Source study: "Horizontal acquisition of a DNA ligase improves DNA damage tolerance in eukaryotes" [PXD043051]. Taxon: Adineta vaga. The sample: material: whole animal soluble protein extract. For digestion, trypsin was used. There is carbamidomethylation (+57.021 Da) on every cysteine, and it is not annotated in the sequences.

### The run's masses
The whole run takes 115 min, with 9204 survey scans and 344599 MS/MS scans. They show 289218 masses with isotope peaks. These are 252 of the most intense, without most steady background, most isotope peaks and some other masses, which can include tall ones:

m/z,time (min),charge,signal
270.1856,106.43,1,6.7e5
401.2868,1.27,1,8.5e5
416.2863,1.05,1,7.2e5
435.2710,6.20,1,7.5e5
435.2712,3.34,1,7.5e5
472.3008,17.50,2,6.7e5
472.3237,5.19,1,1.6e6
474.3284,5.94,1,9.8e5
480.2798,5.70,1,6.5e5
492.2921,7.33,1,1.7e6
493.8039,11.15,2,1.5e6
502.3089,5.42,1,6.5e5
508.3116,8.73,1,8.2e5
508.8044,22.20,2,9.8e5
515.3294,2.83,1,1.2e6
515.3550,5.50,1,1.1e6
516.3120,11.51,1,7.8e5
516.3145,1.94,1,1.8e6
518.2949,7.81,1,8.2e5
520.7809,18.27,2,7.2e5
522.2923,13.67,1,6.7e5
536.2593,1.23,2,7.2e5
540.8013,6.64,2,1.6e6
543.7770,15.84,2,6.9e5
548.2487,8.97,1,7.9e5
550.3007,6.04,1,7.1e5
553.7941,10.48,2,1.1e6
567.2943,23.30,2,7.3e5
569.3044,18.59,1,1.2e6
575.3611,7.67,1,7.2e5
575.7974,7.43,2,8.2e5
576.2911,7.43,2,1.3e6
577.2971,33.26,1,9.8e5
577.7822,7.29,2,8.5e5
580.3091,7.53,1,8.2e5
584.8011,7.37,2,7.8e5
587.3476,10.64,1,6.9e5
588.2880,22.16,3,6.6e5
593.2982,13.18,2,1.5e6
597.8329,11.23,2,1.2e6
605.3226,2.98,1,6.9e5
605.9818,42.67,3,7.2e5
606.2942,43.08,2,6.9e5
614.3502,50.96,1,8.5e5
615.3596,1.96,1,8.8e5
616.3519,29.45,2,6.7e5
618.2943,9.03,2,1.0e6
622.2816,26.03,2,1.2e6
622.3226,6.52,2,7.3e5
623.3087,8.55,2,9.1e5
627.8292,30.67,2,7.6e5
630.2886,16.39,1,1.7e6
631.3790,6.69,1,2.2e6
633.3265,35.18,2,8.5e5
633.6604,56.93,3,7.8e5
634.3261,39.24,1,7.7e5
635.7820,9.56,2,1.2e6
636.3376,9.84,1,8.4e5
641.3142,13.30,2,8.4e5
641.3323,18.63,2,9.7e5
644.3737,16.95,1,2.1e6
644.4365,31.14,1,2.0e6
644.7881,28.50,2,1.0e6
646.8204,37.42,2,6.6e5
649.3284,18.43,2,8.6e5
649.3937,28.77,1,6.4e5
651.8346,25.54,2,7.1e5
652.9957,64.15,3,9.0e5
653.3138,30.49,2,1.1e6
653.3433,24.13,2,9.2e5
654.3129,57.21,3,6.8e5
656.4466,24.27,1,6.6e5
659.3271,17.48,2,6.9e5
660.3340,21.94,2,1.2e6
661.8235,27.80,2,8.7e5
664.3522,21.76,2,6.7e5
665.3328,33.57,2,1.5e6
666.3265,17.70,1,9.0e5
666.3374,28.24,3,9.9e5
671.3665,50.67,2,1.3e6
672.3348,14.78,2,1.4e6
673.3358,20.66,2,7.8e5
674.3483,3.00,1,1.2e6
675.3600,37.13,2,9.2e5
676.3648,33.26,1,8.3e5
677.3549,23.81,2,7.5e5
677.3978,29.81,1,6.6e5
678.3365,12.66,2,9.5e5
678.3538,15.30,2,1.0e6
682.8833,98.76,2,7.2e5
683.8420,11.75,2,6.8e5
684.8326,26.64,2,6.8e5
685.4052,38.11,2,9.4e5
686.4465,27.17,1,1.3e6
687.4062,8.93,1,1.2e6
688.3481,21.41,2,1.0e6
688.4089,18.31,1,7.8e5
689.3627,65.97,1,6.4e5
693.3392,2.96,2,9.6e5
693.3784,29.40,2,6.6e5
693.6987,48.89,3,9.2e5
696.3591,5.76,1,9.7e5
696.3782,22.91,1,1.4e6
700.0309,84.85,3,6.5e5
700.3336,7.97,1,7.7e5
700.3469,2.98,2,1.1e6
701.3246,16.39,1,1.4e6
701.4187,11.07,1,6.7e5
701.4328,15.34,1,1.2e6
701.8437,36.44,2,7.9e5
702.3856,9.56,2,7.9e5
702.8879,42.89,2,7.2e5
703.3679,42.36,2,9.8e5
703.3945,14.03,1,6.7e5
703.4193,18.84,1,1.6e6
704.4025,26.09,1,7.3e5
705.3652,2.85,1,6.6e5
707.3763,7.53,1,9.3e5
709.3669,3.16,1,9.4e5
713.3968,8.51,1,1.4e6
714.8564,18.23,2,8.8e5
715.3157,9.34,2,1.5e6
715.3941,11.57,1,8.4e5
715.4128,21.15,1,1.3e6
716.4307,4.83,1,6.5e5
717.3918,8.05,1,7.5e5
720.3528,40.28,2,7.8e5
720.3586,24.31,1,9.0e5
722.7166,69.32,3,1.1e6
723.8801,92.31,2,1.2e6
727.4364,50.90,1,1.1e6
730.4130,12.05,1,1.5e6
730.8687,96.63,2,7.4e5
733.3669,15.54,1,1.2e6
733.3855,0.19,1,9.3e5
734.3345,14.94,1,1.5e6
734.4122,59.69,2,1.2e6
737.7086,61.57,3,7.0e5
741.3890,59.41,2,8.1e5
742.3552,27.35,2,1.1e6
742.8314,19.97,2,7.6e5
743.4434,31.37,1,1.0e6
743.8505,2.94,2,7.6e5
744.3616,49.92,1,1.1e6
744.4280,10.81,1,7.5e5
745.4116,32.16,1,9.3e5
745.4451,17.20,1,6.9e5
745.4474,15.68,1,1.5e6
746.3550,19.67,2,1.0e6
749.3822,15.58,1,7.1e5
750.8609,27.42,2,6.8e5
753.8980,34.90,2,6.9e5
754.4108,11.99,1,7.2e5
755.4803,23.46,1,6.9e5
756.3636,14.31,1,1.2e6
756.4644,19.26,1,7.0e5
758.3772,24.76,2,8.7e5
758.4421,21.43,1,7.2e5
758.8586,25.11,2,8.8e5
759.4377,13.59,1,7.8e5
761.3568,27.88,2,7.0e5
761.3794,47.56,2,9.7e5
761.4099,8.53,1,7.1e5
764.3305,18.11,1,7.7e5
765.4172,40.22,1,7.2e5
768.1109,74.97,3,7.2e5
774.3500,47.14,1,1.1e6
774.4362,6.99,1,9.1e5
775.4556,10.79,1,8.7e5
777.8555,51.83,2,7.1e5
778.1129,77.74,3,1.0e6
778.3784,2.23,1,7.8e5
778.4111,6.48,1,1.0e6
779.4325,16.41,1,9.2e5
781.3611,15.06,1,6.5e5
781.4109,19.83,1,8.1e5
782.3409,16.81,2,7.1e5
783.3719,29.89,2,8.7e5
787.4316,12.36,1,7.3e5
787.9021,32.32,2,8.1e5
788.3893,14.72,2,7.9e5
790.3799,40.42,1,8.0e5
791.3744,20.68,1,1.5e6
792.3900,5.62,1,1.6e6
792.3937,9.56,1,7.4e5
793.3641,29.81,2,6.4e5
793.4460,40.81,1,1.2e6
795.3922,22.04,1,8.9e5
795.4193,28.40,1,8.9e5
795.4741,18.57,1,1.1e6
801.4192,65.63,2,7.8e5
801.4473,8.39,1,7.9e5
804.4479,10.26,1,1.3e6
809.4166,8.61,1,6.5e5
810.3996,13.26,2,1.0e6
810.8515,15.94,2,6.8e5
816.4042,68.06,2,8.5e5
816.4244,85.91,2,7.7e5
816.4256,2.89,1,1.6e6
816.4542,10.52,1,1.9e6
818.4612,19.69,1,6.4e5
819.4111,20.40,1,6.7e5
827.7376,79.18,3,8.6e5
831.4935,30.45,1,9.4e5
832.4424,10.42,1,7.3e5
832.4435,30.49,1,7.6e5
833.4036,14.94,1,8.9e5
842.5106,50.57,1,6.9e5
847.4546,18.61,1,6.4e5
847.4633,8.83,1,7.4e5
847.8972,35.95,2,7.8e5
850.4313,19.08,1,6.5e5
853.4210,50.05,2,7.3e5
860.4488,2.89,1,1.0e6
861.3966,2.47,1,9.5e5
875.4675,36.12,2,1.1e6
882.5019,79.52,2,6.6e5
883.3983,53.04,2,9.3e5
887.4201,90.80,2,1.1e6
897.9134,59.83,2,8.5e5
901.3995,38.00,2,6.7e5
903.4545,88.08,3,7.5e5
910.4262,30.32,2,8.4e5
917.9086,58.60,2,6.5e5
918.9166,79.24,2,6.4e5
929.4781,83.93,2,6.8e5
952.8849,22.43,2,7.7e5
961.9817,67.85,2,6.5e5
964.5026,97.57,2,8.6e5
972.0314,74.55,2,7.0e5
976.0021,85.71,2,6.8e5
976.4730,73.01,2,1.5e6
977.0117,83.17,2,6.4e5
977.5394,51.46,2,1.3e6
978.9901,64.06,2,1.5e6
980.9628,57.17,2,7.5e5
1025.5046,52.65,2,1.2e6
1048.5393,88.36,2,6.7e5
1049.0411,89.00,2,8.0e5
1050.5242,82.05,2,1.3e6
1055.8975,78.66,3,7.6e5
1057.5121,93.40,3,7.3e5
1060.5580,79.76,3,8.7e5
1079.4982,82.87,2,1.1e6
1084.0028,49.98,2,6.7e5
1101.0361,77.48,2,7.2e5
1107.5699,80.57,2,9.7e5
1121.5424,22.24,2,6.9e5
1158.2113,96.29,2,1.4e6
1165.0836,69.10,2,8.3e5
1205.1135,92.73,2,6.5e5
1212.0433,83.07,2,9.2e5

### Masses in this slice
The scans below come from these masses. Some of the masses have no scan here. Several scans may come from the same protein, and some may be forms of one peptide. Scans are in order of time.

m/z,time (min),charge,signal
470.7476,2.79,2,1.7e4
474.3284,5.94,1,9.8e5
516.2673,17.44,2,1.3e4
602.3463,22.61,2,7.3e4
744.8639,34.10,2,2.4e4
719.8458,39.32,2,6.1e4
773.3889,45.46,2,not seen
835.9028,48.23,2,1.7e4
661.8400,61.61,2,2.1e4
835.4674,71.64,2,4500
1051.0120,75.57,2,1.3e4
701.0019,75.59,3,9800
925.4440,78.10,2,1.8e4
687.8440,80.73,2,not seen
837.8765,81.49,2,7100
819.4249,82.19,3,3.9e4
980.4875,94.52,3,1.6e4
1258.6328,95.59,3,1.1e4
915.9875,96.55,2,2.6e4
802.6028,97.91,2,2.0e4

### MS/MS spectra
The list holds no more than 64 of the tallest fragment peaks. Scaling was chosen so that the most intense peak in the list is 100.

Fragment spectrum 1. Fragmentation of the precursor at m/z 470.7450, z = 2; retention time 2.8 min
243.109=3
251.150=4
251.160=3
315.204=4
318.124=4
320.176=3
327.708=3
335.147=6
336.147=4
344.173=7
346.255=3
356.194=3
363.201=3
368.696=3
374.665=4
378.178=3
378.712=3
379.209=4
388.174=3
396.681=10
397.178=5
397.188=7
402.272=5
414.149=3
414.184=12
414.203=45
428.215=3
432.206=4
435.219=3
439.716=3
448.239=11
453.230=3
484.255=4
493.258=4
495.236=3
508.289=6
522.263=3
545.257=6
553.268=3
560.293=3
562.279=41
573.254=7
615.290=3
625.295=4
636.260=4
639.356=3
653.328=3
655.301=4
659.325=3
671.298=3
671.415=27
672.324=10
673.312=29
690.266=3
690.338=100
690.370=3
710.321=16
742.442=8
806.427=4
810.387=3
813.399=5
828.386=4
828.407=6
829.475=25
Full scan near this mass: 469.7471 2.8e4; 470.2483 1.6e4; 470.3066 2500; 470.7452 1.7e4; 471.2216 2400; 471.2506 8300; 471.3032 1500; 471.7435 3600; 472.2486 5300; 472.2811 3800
Top hit: LHQNLCR
Confidence in the match: very high, 99%
Annotation:
y5 690.34
y6 2+ 414.20
y4 562.28
y5-NH3 673.31
y3 448.24
y2 335.15
y4-NH3 545.26
b4 493.26
b2 251.15
b3 379.21
y2-NH3 318.12
int(QN) 243.11
int(QNL) 356.19

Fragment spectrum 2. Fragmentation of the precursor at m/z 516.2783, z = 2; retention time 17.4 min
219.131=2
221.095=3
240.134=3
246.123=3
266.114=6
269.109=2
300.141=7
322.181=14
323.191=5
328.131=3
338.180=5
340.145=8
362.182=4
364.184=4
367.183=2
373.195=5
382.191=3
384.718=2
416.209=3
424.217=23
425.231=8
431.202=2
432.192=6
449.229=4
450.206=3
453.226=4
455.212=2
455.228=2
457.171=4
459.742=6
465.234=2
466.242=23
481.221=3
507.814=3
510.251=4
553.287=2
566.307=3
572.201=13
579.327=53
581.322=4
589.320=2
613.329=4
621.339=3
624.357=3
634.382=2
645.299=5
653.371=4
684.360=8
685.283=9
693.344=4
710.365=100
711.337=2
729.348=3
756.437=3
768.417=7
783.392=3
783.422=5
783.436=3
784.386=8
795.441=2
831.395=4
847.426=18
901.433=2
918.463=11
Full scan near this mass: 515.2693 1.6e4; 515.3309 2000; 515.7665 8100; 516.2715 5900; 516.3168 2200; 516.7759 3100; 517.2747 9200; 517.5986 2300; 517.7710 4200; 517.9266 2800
Top hit: LAHMIQYR
Confidence in the match: very high, 99%
Annotation:
y5 710.37
y4 579.33
y6 2+ 424.22
y3 466.24
y6 847.43
y7 918.46
int(AHM) 340.15
a4 425.23
y7 2+ 459.74
y2 338.18
b4 453.23
int(HMIQ) 510.25
y5-NH3 693.34
int(HMI) 382.19
b5 566.31
int(HM) 269.11
y7-NH3 901.43

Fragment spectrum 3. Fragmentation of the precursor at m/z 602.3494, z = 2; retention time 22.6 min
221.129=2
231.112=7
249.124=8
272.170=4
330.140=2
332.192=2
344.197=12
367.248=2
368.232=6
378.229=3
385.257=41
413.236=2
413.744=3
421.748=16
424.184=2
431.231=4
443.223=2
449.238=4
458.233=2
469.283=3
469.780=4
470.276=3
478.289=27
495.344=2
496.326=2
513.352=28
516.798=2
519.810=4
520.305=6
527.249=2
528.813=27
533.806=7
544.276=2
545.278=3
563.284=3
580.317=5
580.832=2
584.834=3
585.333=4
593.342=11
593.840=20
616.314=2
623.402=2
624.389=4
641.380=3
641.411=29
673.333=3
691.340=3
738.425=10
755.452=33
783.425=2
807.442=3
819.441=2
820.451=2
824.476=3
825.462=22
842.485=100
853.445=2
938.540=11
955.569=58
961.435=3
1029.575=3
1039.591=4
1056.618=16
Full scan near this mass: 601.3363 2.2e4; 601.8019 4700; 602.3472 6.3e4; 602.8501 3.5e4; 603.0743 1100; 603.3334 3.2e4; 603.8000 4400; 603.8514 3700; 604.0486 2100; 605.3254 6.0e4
Top hit: FTLSNQKPIR
Confidence in the match: very high, 99%
Annotation:
y7 842.49
y8 955.57
y3 385.26
y6 755.45
y5 641.41
y4 513.35
y8 2+ 478.29
y9 2+ 528.81
y7-NH3 825.46
p-NH3 2+ 593.84
y7 2+ 421.75
y9 1056.62
b3-H2O 344.20
p-H2O 2+ 593.34
y8-NH3 938.54
y6-NH3 738.43
b2 249.12
b2-H2O 231.11
y3-NH3 368.23
y9-NH3 2+ 520.31
y5-NH3 624.39
y8-NH3 2+ 469.78
y9-H2O 2+ 519.81
y9-NH3 1039.59
b4 449.24
b4-H2O 431.23
b6 691.34
b6-H2O 673.33
b5 563.28
y7-H2O 824.48
b9 1029.58
y8-H2O 2+ 469.28
y6 2+ 378.23
b5-H2O 545.28
int(SNQK) 458.23
a2 221.13
y4-H2O 495.34
y4-NH3 496.33
int(SNQ) 330.14
b7 isotope 820.45
int(LSNQ) 443.22
y7-NH3 2+ 413.24
b7 819.44
y3-H2O 367.25

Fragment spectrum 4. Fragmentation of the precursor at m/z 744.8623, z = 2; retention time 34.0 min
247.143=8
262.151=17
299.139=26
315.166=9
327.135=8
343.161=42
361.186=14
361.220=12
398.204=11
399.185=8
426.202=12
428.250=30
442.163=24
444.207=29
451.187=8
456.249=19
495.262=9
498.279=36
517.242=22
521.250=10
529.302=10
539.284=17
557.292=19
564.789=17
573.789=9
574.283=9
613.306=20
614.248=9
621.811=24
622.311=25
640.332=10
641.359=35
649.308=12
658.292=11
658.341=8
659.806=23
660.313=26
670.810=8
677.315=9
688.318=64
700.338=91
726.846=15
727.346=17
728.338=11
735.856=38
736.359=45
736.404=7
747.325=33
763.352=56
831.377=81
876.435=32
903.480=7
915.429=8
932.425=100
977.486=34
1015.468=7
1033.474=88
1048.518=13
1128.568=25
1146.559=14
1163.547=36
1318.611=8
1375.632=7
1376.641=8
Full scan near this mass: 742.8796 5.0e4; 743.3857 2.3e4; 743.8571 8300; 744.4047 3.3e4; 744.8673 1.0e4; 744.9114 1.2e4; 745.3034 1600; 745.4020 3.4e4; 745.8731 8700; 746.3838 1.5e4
Top hit: none found

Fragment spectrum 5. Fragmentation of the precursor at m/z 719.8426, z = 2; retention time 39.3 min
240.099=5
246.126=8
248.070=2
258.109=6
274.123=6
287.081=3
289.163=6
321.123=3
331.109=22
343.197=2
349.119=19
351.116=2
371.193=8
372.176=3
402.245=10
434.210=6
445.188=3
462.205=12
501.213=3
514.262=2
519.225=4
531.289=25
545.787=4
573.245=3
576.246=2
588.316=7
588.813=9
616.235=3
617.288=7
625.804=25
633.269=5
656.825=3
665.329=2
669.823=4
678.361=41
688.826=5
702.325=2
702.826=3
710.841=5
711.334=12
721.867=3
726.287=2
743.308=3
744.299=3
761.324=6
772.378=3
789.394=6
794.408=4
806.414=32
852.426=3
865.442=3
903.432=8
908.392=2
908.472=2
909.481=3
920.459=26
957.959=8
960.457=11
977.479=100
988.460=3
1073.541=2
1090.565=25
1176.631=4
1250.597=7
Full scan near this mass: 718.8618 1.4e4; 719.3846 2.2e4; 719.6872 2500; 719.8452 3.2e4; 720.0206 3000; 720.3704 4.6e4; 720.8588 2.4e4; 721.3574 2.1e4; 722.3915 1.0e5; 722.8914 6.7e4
Top hit: TSCIGNQFELNR
Confidence in the match: very high, 99%
Annotation:
y8 977.48
y5 678.36
y6 806.41
y7 920.46
y4 531.29
y10 2+ 625.80
y9 1090.57
b3-H2O 331.11
b3 349.12
b4 462.21
p-NH3 2+ 711.33
y8-NH3 960.46
y3 402.25
int(CI-CO) 246.13
y7-NH3 903.43
y10-NH3 2+ 617.29
y10 1250.60
a4 434.21
b7 761.32
y2 289.16
y6-NH3 789.39
int(CI) 274.12
b6 633.27
p-H2O 2+ 710.84
y9 2+ 545.79
b5 519.23
b7-NH3 744.30
b7-H2O 743.31
b5-H2O 501.21
int(CIGN) 445.19
b6-NH3 616.24
a3 321.12
int(SC) 248.07
y4-NH3 514.26
y9-NH3 1073.54
b8 908.39

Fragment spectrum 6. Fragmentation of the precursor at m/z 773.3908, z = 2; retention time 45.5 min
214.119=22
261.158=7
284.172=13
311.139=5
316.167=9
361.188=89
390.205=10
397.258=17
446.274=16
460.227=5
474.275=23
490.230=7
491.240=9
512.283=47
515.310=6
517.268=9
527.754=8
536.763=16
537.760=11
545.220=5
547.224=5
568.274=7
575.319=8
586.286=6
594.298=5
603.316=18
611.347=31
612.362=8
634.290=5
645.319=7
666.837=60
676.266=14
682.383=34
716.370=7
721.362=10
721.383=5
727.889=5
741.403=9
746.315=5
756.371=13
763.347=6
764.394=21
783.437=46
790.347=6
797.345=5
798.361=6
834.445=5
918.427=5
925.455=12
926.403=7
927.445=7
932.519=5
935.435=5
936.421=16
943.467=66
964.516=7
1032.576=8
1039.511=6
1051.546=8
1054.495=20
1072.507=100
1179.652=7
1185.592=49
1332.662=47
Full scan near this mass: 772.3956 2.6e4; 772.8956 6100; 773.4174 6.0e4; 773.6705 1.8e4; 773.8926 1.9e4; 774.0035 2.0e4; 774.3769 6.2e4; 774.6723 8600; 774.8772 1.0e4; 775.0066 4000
Top hit: NVFIECTAVDLHK
Confidence in the match: very high, 99%
Annotation:
y9 1072.51
b3 361.19
y8 943.47
y11 2+ 666.84
y10 1185.59
y11 1332.66
y4 512.28
y7 783.44
y6 682.38
y5 611.35
b4 474.28
b2 214.12
p-H2O 2+ 764.39
y9-H2O 1054.50
b5 603.32
y3 397.26
a4 446.27
y9 2+ 536.76
y2 284.17
y8-H2O 925.46
int(FIE) 390.21
y9-H2O 2+ 527.75
a5 575.32
int(FI) 261.16
y12 2+ 716.37
b5-NH3 586.29
b6 763.35
b6-NH3 746.32
b8 935.44

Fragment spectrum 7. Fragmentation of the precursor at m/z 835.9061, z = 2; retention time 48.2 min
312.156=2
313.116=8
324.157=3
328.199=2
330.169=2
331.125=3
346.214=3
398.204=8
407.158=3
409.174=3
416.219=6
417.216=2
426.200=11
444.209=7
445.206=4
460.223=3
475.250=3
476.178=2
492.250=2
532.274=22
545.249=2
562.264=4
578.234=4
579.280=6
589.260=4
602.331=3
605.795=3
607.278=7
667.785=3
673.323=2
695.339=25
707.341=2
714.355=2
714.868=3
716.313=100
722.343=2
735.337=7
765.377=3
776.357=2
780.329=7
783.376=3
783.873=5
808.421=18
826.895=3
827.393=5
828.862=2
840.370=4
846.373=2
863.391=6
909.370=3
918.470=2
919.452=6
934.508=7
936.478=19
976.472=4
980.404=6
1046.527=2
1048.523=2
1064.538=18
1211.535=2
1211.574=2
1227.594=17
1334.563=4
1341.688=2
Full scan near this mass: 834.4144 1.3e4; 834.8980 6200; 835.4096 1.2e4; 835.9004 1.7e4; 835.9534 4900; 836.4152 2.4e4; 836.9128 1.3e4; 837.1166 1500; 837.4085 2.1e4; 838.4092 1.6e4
Top hit: GGESIYQQLYGEQAK
Confidence in the match: very high, 99%
Annotation:
y6 695.34
y5 532.27
y8 936.48
y9 1064.54
y7 808.42
y10 1227.59
b5-H2O 426.20
b4-H2O 313.12
b7 735.34
b6 607.28
b5 444.21
y8-NH3 919.45
b8 863.39
a6 579.28
p-NH3 2+ 827.39
b6-H2O 589.26
b9 976.47
y4 475.25
y8-NH3 2+ 460.22
y3 346.21
y10-NH3 2+ 605.80
b4 331.13
p-H2O 2+ 826.90
a7 707.34
y3-H2O 328.20
int(ESI-H2O) 312.16
y9-H2O 1046.53
b8-NH3 846.37
y8-H2O 918.47
y12 2+ 714.36
int(ESI) 330.17

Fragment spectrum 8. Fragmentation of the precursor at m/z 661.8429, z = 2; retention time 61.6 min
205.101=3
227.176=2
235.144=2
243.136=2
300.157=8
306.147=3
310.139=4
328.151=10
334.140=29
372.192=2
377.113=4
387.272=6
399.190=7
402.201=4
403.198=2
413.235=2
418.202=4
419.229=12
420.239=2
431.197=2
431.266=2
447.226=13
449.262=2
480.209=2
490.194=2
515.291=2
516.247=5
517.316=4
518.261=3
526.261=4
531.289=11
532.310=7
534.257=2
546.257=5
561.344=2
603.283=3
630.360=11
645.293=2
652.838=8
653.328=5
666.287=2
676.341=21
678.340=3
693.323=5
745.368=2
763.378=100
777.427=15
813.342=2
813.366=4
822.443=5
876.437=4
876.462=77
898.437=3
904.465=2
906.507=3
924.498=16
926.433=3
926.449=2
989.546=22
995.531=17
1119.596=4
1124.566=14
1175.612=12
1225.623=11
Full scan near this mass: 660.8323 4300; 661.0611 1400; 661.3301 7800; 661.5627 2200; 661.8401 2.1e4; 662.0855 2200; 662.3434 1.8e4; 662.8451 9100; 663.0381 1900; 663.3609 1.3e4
Top hit: FGEILSCEIVR
Confidence in the match: moderate, 80%
Competing matches: FGEIISCEIVR - very low, 15%
Annotation, assuming the first:
y6 763.38
y7 876.46
b3 334.14
y8 989.55
y5 676.34
b4 447.23
a4 419.23
y10 1175.61
int(GEI) 300.16
p-H2O 2+ 652.84
y3 387.27
p-NH3 2+ 653.33
int(SCE) 377.11
a3 306.15
int(LSCE) 490.19
y6-H2O 745.37
int(EI) 243.14
int(IL) 227.18
Further peaks fit a co-eluting peptide: PTEAFFVLQDR (2+, m/z 661.84): b3 328.15, b4 399.19, y3 418.20, y4 531.29, b5 546.26, y5 630.36, b6 693.32, y6 777.43, y7 924.50, y8 995.53, y10 1225.62

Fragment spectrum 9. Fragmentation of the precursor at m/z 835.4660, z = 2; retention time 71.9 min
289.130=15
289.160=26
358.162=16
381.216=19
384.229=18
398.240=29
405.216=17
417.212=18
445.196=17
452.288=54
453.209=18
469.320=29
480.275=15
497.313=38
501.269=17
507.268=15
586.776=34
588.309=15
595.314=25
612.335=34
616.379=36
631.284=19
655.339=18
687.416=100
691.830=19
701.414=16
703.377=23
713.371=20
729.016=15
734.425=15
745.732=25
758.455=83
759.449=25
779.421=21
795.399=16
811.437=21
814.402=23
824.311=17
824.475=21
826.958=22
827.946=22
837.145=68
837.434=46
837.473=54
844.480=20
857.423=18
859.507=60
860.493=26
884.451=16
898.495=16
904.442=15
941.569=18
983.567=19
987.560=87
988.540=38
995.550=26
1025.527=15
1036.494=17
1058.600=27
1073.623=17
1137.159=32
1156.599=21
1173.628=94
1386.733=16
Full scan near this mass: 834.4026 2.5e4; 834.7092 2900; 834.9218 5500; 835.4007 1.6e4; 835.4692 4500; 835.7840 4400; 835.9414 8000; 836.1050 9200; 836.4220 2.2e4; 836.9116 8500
Top hit: IGINVDAQTAATLLNR
Confidence in the match: very high, 99%
Annotation:
y6 687.42
y11 1173.63
y9 987.56
y7 758.46
y8 859.51
b5 497.31
y5 616.38
b6 612.34
b4 398.24
y10 1058.60
y2 289.16
b6-NH3 595.31
p-NH3 2+ 826.96
b8 811.44
y11-NH3 1156.60
b4-NH3 381.22
y13 1386.73
b5-NH3 480.28

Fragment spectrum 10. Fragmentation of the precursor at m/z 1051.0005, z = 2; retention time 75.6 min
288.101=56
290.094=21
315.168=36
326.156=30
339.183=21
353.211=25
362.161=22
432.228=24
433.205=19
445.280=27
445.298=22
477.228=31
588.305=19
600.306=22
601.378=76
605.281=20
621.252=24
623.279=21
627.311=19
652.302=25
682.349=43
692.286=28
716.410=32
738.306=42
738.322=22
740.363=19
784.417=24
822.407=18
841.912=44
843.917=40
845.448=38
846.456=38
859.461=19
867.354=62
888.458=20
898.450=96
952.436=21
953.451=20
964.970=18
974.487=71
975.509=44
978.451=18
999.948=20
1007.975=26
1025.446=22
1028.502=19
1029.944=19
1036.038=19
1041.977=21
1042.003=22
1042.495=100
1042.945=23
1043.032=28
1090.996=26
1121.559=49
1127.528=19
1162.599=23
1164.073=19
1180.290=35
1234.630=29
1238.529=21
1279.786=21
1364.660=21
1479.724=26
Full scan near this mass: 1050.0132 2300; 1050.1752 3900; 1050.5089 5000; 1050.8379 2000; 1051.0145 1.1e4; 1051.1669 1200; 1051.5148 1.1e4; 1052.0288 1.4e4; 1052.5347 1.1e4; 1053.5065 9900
Top hit: SSMIGFDELFEEDRIQGK
Confidence in the match: very high, 99%
Annotation:
p-NH3 2+ 1042.50
y15 2+ 898.45
y5 601.38
y8 974.49
b8 867.35
b3-H2O 288.10
y9 1121.56
y14 2+ 841.91
y11 2+ 682.35
b7 738.31
y7 isotope 846.46
y7 845.45
y3-NH3 315.17
y6 716.41
y10 1234.63
y4 445.28
p-H2O 2+ 1042.00
b6 623.28
b11-H2O 1238.53
b6-H2O 605.28
b10 1127.53
int(IGFD) 433.21

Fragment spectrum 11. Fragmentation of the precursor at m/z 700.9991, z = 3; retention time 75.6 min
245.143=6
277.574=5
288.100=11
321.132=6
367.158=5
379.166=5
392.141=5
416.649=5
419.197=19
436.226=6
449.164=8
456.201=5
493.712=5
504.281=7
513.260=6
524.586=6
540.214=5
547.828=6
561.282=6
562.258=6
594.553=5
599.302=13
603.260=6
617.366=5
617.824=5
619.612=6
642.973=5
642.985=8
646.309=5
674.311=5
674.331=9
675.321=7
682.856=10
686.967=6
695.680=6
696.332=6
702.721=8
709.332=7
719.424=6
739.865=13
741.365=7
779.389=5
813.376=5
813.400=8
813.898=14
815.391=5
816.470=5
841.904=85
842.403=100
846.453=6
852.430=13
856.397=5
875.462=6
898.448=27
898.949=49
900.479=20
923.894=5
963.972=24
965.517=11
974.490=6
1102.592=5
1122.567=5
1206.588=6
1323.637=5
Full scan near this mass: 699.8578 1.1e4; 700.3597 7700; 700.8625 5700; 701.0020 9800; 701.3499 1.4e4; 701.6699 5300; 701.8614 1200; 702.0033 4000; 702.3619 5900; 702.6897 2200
Same neutral mass as scan 10, at another charge and at about the same time. The peaks in common include scan 10's y8, y14 2+ and y15 2+.
Top hit: SSMIGFDELFEEDRIQGK
Confidence in the match: high, 90%
Annotation:
y14 2+ isotope 842.40
y14 2+ 841.90
y15 2+ isotope 898.95
y15 2+ 898.45
y16 2+ 963.97
b4 419.20
y13 2+ isotope 813.90
y12 2+ 739.87
y15 3+ 599.30
b3-H2O 288.10
y13 2+ 813.40
int(GFDE) 449.16
y16 3+ 642.99
y8 974.49
y9 2+ 561.28
y10 2+ 617.82

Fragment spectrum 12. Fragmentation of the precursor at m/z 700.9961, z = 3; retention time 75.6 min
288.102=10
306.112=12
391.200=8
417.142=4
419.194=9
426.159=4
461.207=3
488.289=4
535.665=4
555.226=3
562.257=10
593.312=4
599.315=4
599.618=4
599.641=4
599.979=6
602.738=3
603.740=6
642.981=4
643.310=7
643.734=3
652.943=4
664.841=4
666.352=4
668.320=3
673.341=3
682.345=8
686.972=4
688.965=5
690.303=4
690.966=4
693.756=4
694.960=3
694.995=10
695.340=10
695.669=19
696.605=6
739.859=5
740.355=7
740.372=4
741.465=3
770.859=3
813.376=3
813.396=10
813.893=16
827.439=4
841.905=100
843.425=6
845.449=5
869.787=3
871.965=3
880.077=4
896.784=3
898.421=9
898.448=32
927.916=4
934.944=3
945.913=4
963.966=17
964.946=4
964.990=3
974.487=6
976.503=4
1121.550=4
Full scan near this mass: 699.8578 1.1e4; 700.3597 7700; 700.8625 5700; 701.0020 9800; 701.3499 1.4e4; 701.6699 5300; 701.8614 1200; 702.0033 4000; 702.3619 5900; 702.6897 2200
The same precursor as scan 11 and at about the same time. Recurring here: that scan's b4, y8, y12 2+, y13 2+, y14 2+, y15 2+, y16 2+ and y16 3+.
Top hit: SSMIGFDELFEEDRIQGK
Confidence in the match: high, 90%
Annotation:
y14 2+ 841.91
y15 2+ 898.45
y16 2+ 963.97
y13 2+ isotope 813.89
b3 306.11
b3-H2O 288.10
p-H2O 3+ 695.00
y13 2+ 813.40
b4 419.19
a4 391.20
y11 2+ 682.35
y16 3+ isotope 643.31
y12 2+ isotope 740.36
y8 974.49
y7 845.45
y12 2+ 739.86
y9 1121.55
y7-H2O 827.44
y16 3+ 642.98
y11-H2O 2+ 673.34

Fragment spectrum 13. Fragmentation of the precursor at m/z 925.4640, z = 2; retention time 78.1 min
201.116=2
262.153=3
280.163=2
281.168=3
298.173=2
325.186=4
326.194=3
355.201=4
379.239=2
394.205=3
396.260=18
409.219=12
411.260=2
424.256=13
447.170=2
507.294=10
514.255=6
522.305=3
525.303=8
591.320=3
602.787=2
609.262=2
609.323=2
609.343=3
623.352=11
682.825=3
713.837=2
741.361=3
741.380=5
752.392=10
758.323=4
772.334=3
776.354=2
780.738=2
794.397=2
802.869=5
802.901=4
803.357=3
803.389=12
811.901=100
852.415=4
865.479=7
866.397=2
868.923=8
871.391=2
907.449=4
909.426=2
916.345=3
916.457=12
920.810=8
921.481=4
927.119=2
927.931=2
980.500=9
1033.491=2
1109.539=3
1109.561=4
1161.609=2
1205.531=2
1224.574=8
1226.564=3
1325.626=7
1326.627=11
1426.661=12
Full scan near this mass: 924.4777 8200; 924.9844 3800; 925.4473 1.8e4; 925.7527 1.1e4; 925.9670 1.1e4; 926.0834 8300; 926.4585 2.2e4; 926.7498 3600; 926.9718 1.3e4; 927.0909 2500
Top hit: LNPVTTDEDLETIFSR
Confidence in the match: very high, 99%
Annotation:
y14 2+ 811.90
a4 396.26
b4 424.26
p-H2O 2+ 916.46
y3 409.22
y14-NH3 2+ 803.39
y12 1426.66
y5 623.35
b5-H2O 507.29
y6 752.39
y8 980.50
y15 2+ 868.92
b5 525.30
y10 1224.57
y7 865.48
y11 1325.63
int(PVTTD) 514.26
b7 741.38
b8-H2O 852.42
y14-H2O 2+ 802.90
b3 325.19
y4 522.31
y2 262.15
y9 1109.54
y12 2+ 713.84
int(TTDE) 447.17
b6-NH3 609.32

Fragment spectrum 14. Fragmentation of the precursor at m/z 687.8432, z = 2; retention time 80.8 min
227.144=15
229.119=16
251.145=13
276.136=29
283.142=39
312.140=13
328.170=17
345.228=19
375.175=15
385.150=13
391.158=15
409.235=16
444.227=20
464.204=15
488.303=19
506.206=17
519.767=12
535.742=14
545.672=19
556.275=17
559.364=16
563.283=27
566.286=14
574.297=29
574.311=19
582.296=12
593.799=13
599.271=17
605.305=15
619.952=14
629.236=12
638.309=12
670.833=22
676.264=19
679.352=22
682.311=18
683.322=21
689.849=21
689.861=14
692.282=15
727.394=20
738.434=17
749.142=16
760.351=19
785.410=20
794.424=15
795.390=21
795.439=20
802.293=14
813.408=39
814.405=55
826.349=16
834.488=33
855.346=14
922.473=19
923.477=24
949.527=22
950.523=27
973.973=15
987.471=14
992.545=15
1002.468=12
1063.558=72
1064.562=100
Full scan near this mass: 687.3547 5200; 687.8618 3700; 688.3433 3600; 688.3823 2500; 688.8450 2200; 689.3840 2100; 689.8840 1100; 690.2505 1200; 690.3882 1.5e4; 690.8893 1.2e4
Top hit: FYDDFQWILK
Confidence in the match: low, 60%
Competing matches: another sequence or form - low, 40%
Annotation:
y8 1064.56
a2 283.14
y6 834.49
y7 949.53
y4 559.36
y6-NH3 2+ 409.24
y9-H2O 2+ 605.31

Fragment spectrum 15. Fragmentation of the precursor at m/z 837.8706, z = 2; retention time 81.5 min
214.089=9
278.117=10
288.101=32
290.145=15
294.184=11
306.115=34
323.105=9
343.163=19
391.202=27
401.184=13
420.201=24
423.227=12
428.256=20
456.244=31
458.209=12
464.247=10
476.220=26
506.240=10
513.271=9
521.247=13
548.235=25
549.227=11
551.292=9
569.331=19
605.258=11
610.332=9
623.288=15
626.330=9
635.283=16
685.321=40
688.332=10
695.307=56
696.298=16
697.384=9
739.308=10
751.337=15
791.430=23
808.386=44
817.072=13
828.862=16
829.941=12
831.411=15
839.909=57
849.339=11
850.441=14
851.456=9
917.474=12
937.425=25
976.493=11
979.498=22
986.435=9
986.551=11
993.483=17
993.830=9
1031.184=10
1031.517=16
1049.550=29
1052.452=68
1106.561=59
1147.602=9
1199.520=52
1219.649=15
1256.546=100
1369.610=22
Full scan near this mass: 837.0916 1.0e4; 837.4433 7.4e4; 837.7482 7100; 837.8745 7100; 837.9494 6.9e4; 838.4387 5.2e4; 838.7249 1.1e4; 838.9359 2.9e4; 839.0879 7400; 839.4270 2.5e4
Against scan 12, this peptide measures about 426.24 Da lighter. The peaks in common include that scan's b3. Moved by the same mass, divided by the ion's charge: that scan's y8 to 548.24 (y4 here), y9 to 695.31 (y5 here), y15 2+ to 685.32 (y11 2+ here).
Top hit: SSMIGFDELFEEDR
Confidence in the match: very high, 99%
Annotation:
b11 1256.55
y8 1052.45
y5 695.31
y9 1199.52
y6 808.39
y11 2+ 685.32
b3 306.12
b3-H2O 288.10
b5 476.22
y4 548.24
y7 937.43
y11 1369.61
p-H2O 2+ 828.86
y2 290.15
b6 623.29
b4-H2O 401.18
b5-H2O 458.21
b8-H2O 849.34
a3 278.12
Further peaks fit a co-eluting peptide: VIDGAIGAQWLQEFK (2+, m/z 837.94): y2 294.18, y3 423.23, b5 456.24, b6 569.33, y8 1049.55, y9 1106.56, y10 1219.65

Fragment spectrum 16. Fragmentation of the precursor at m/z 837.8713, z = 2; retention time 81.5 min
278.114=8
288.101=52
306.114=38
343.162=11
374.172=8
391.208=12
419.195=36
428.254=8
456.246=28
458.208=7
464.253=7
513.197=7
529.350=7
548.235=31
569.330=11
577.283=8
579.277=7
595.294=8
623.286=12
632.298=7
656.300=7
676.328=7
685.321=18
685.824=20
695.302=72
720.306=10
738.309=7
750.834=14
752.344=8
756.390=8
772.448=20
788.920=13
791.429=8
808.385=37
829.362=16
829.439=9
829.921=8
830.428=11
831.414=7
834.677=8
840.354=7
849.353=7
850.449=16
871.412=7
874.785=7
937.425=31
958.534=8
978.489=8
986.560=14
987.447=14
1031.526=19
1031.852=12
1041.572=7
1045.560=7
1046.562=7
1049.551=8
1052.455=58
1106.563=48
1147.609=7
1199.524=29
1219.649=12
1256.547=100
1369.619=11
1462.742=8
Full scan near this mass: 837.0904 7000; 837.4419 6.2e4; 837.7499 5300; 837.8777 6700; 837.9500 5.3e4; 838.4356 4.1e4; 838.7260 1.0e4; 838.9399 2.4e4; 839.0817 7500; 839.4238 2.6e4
The same precursor as scan 15 and at about the same time. The peaks in common include scan 15's y4, y5, y6, y7, y8, y9, y11 and y11 2+.
Top hit: SSMIGFDELFEEDR
Confidence in the match: very high, 99%
Annotation:
b11 1256.55
y5 695.30
y8 1052.46
b3-H2O 288.10
b3 306.11
y6 808.39
b4 419.20
y7 937.43
y4 548.24
y9 1199.52
y11 2+ isotope 685.82
y11 2+ 685.32
p-NH3 2+ 829.36
y12 2+ 750.83
b6 623.29
y11 1369.62
b7-H2O 720.31
a3 278.11
a6 595.29
b5-H2O 458.21
b8-H2O 849.35
b7 738.31
Further peaks fit a co-eluting peptide: VIDGAIGAQWLQEFK (2+, m/z 837.94): b5 456.25, b6 569.33, y6 850.45, y9 1106.56, y10 1219.65, y13 1462.74

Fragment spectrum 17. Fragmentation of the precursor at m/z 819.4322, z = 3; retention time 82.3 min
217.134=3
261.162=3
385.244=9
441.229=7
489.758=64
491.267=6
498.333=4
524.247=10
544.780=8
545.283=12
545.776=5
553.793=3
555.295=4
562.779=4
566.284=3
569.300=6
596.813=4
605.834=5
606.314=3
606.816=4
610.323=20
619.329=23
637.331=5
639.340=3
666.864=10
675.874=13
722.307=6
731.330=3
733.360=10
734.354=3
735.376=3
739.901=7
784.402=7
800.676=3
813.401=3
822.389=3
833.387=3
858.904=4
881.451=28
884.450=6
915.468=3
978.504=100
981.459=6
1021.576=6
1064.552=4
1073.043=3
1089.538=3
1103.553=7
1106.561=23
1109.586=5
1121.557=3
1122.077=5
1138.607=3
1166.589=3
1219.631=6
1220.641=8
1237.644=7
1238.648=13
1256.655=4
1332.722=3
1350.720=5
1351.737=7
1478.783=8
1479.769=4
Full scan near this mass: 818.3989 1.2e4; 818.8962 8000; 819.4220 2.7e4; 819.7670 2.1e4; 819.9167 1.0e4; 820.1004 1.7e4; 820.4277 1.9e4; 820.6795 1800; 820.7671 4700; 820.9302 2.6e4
Top hit: TLVAIGTHDLDTIQPPFIYDAR
Confidence in the match: very high, 99%
Annotation:
y8 978.50
y8 2+ 489.76
y7 881.45
y9 1106.56
b12 2+ 619.33
y10 2+ 610.32
b13 2+ 675.87
y9-NH3 2+ 545.28
int(PPFIYD) 733.36
b13-H2O 2+ 666.86
y4 524.25
b4 385.24
y10 isotope 1220.64
y9-H2O 2+ 544.78
b14 1478.78
y6 784.40
b12 1237.64
b14 2+ 739.90
y7 2+ 441.23
y10 1219.63
b10 1021.58
y5 637.33
b13 1350.72
b5 498.33
y20 2+ 1121.56
y9-NH3 1089.54
b13-H2O 1332.72
int(FI) 261.16
y9 2+ 553.79

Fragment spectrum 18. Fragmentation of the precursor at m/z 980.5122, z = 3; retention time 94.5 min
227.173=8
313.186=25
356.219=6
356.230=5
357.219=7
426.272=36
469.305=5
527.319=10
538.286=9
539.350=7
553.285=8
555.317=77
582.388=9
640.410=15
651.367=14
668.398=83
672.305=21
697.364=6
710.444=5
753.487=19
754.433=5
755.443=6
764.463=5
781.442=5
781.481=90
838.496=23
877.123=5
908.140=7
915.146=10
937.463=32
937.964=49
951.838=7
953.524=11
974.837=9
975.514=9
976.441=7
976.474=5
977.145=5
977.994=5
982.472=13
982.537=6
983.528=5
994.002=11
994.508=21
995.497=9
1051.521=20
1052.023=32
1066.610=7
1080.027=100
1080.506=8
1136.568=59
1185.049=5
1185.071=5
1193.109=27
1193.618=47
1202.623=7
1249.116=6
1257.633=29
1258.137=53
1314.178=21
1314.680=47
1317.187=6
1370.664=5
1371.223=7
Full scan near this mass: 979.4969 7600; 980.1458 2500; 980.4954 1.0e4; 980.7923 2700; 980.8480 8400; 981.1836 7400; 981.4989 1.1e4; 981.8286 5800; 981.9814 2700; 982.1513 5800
Top hit: AQILELIGDLPEADMKPPENVLFVCK
Confidence in the match: high, 90%
Annotation:
y19 2+ 1080.03
b7 781.48
b6 668.40
b5 555.32
y20 2+ 1136.57
y22 2+ isotope 1258.14
y16 2+ isotope 937.96
y21 2+ isotope 1193.62
y23 2+ isotope 1314.68
b4 426.27
y18 2+ isotope 1052.02
y16 2+ 937.46
y22 2+ 1257.63
y21 2+ 1193.11
b3 313.19
b8 838.50
y17 2+ isotope 994.51
int(PEADMK) 672.31
y23 2+ 1314.18
y18 2+ 1051.52
a7 753.49
b6-NH3 651.37
b9 953.52
y17 2+ 994.00
a5 527.32
b5-NH3 538.29
p-NH3 3+ 974.84
int(IL) 227.17
y4 553.29
y10 1202.62
b10 1066.61
b24 2+ 1317.19
y22-NH3 2+ 1249.12
int(ILE) 356.22
b7-NH3 764.46
int(ILEL) 469.31

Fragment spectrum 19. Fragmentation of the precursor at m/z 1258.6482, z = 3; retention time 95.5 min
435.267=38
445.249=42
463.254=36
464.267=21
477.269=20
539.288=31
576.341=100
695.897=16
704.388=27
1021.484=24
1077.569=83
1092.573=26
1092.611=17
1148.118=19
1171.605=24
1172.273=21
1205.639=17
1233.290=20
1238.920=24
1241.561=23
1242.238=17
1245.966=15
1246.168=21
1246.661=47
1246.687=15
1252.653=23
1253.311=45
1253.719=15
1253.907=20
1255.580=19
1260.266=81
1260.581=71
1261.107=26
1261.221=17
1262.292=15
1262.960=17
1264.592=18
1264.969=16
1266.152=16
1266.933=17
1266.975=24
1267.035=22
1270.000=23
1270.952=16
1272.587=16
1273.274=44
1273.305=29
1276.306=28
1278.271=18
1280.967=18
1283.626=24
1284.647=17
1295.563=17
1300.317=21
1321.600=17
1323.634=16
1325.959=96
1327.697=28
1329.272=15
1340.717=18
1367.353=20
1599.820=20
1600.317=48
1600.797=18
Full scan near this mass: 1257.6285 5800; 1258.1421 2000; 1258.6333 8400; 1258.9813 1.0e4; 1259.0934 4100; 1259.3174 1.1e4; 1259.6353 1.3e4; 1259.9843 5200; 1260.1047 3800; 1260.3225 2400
Top hit: YVSIIQDSDVYPVIYDSNNVVLSLPPIINGDHSK
Confidence in the match: high, 90%
Annotation:
b5 576.34
y10 1077.57
y29 2+ isotope 1600.32
y23 2+ isotope 1246.66
b4-H2O 445.25
b4 463.25
y10 2+ 539.29
y24 2+ 1327.70
b6 704.39
b9 1021.48
b11 1283.63
p-H2O 3+ 1252.65
y23 2+ 1246.17
y29 2+ 1599.82
y21 2+ 1148.12
y13 2+ 695.90

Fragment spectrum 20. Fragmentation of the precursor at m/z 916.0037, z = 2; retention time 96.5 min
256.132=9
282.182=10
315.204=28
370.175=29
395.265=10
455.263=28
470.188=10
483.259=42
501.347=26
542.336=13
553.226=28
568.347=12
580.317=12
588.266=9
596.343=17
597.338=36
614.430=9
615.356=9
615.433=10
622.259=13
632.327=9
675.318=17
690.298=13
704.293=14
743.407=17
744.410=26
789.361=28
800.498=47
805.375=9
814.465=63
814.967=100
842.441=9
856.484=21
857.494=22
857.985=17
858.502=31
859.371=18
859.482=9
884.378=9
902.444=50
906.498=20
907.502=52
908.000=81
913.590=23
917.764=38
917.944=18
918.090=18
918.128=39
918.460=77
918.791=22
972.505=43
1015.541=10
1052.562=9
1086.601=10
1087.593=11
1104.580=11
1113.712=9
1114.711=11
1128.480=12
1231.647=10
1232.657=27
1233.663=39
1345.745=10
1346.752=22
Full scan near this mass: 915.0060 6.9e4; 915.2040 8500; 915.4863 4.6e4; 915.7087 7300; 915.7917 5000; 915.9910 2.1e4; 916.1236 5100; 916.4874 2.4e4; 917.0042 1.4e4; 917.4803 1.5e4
Top hit: ALSASMKRIENDQLVR
Confidence in the match: very low, 20%
Competing matches: KELLN[Deamidated]FNNKLDGTVPK - very low, 10%; another sequence or form - moderate, 70%
Annotation, assuming the first:
y6 744.41
b10 1087.59

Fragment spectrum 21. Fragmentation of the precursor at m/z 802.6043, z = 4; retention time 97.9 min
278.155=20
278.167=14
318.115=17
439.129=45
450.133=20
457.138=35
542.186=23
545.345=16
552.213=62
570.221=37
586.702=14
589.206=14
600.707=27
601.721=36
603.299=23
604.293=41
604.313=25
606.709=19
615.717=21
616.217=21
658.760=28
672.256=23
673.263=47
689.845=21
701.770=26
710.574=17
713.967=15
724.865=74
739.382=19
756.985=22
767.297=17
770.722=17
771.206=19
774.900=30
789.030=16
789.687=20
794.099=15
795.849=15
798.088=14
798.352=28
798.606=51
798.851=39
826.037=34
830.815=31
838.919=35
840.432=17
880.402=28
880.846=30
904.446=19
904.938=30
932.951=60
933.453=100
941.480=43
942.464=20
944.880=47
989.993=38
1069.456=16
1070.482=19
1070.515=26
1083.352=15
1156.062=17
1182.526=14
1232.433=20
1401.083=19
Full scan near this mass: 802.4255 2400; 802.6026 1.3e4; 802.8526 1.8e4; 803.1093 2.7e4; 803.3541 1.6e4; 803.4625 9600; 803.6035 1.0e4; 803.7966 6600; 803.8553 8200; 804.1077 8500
Top hit: none found

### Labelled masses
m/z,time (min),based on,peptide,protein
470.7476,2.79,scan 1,LHQNLCR,Phenylalanine--tRNA ligase beta subunit (A0A814WMK4)
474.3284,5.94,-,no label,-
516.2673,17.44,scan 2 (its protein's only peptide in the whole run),LAHMIQYR,Protein RER1 (A0A814C2M9) (rests on one peptide)
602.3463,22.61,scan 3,FTLSNQKPIR,a variant or close relative of Phenylalanine--tRNA ligase beta subunit (A0A814WMK4)
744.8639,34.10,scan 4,no label,-
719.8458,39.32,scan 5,TSCIGNQFELNR,Phenylalanine--tRNA ligase beta subunit (A0A814WMK4)
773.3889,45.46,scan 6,NVFIECTAVDLHK,Phenylalanine--tRNA ligase beta subunit (A0A814WMK4)
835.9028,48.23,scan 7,GGESIYQQLYGEQAK,Peptidyl-prolyl cis-trans isomerase (A0A814TV71)
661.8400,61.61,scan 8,FGEILSCEIVR (I or L uncertain),Peptidyl-prolyl cis-trans isomerase (A0A814TV71)
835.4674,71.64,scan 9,IGINVDAQTAATLLNR,Phenylalanine--tRNA ligase beta subunit (A0A814WMK4)
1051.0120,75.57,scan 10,SSMIGFDELFEEDRIQGK,Peptidyl-prolyl cis-trans isomerase (A0A814TV71)
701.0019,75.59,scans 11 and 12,SSMIGFDELFEEDRIQGK,Peptidyl-prolyl cis-trans isomerase (A0A814TV71)
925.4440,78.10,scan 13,LNPVTTDEDLETIFSR,Peptidyl-prolyl cis-trans isomerase (A0A814TV71)
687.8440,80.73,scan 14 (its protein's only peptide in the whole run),FYDDFQWILK (uncertain),"LYR motif-containing protein 9 (A0A813RN94), if the peptide is right (rests on one peptide)"
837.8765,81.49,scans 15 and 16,SSMIGFDELFEEDR,Peptidyl-prolyl cis-trans isomerase (A0A814TV71)
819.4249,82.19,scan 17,TLVAIGTHDLDTIQPPFIYDAR,Phenylalanine--tRNA ligase beta subunit (A0A814WMK4)
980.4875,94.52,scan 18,AQILELIGDLPEADMKPPENVLFVCK,Peptidyl-prolyl cis-trans isomerase (A0A814TV71)
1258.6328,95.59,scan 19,YVSIIQDSDVYPVIYDSNNVVLSLPPIINGDHSK,Phenylalanine--tRNA ligase beta subunit (A0A814WMK4)
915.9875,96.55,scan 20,ALSASMKRIENDQLVR (only a guess),-
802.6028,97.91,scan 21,no label,-

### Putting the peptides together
- Scans 1, 3, 5, 6, 9, 17 and 19: 7 peptides of Phenylalanine--tRNA ligase beta subunit (EDS130_LOCUS12531, A0A814WMK4, Adineta ricciae) or of its close relatives.
- Scans 7, 8, 10, 11, 12, 13, 15, 16 and 18: 6 peptides of Peptidyl-prolyl cis-trans isomerase (EDS130_LOCUS23488, A0A814TV71, Adineta ricciae). These scans cover residues 62-76, 188-205 and 223-275 of its 417 residues.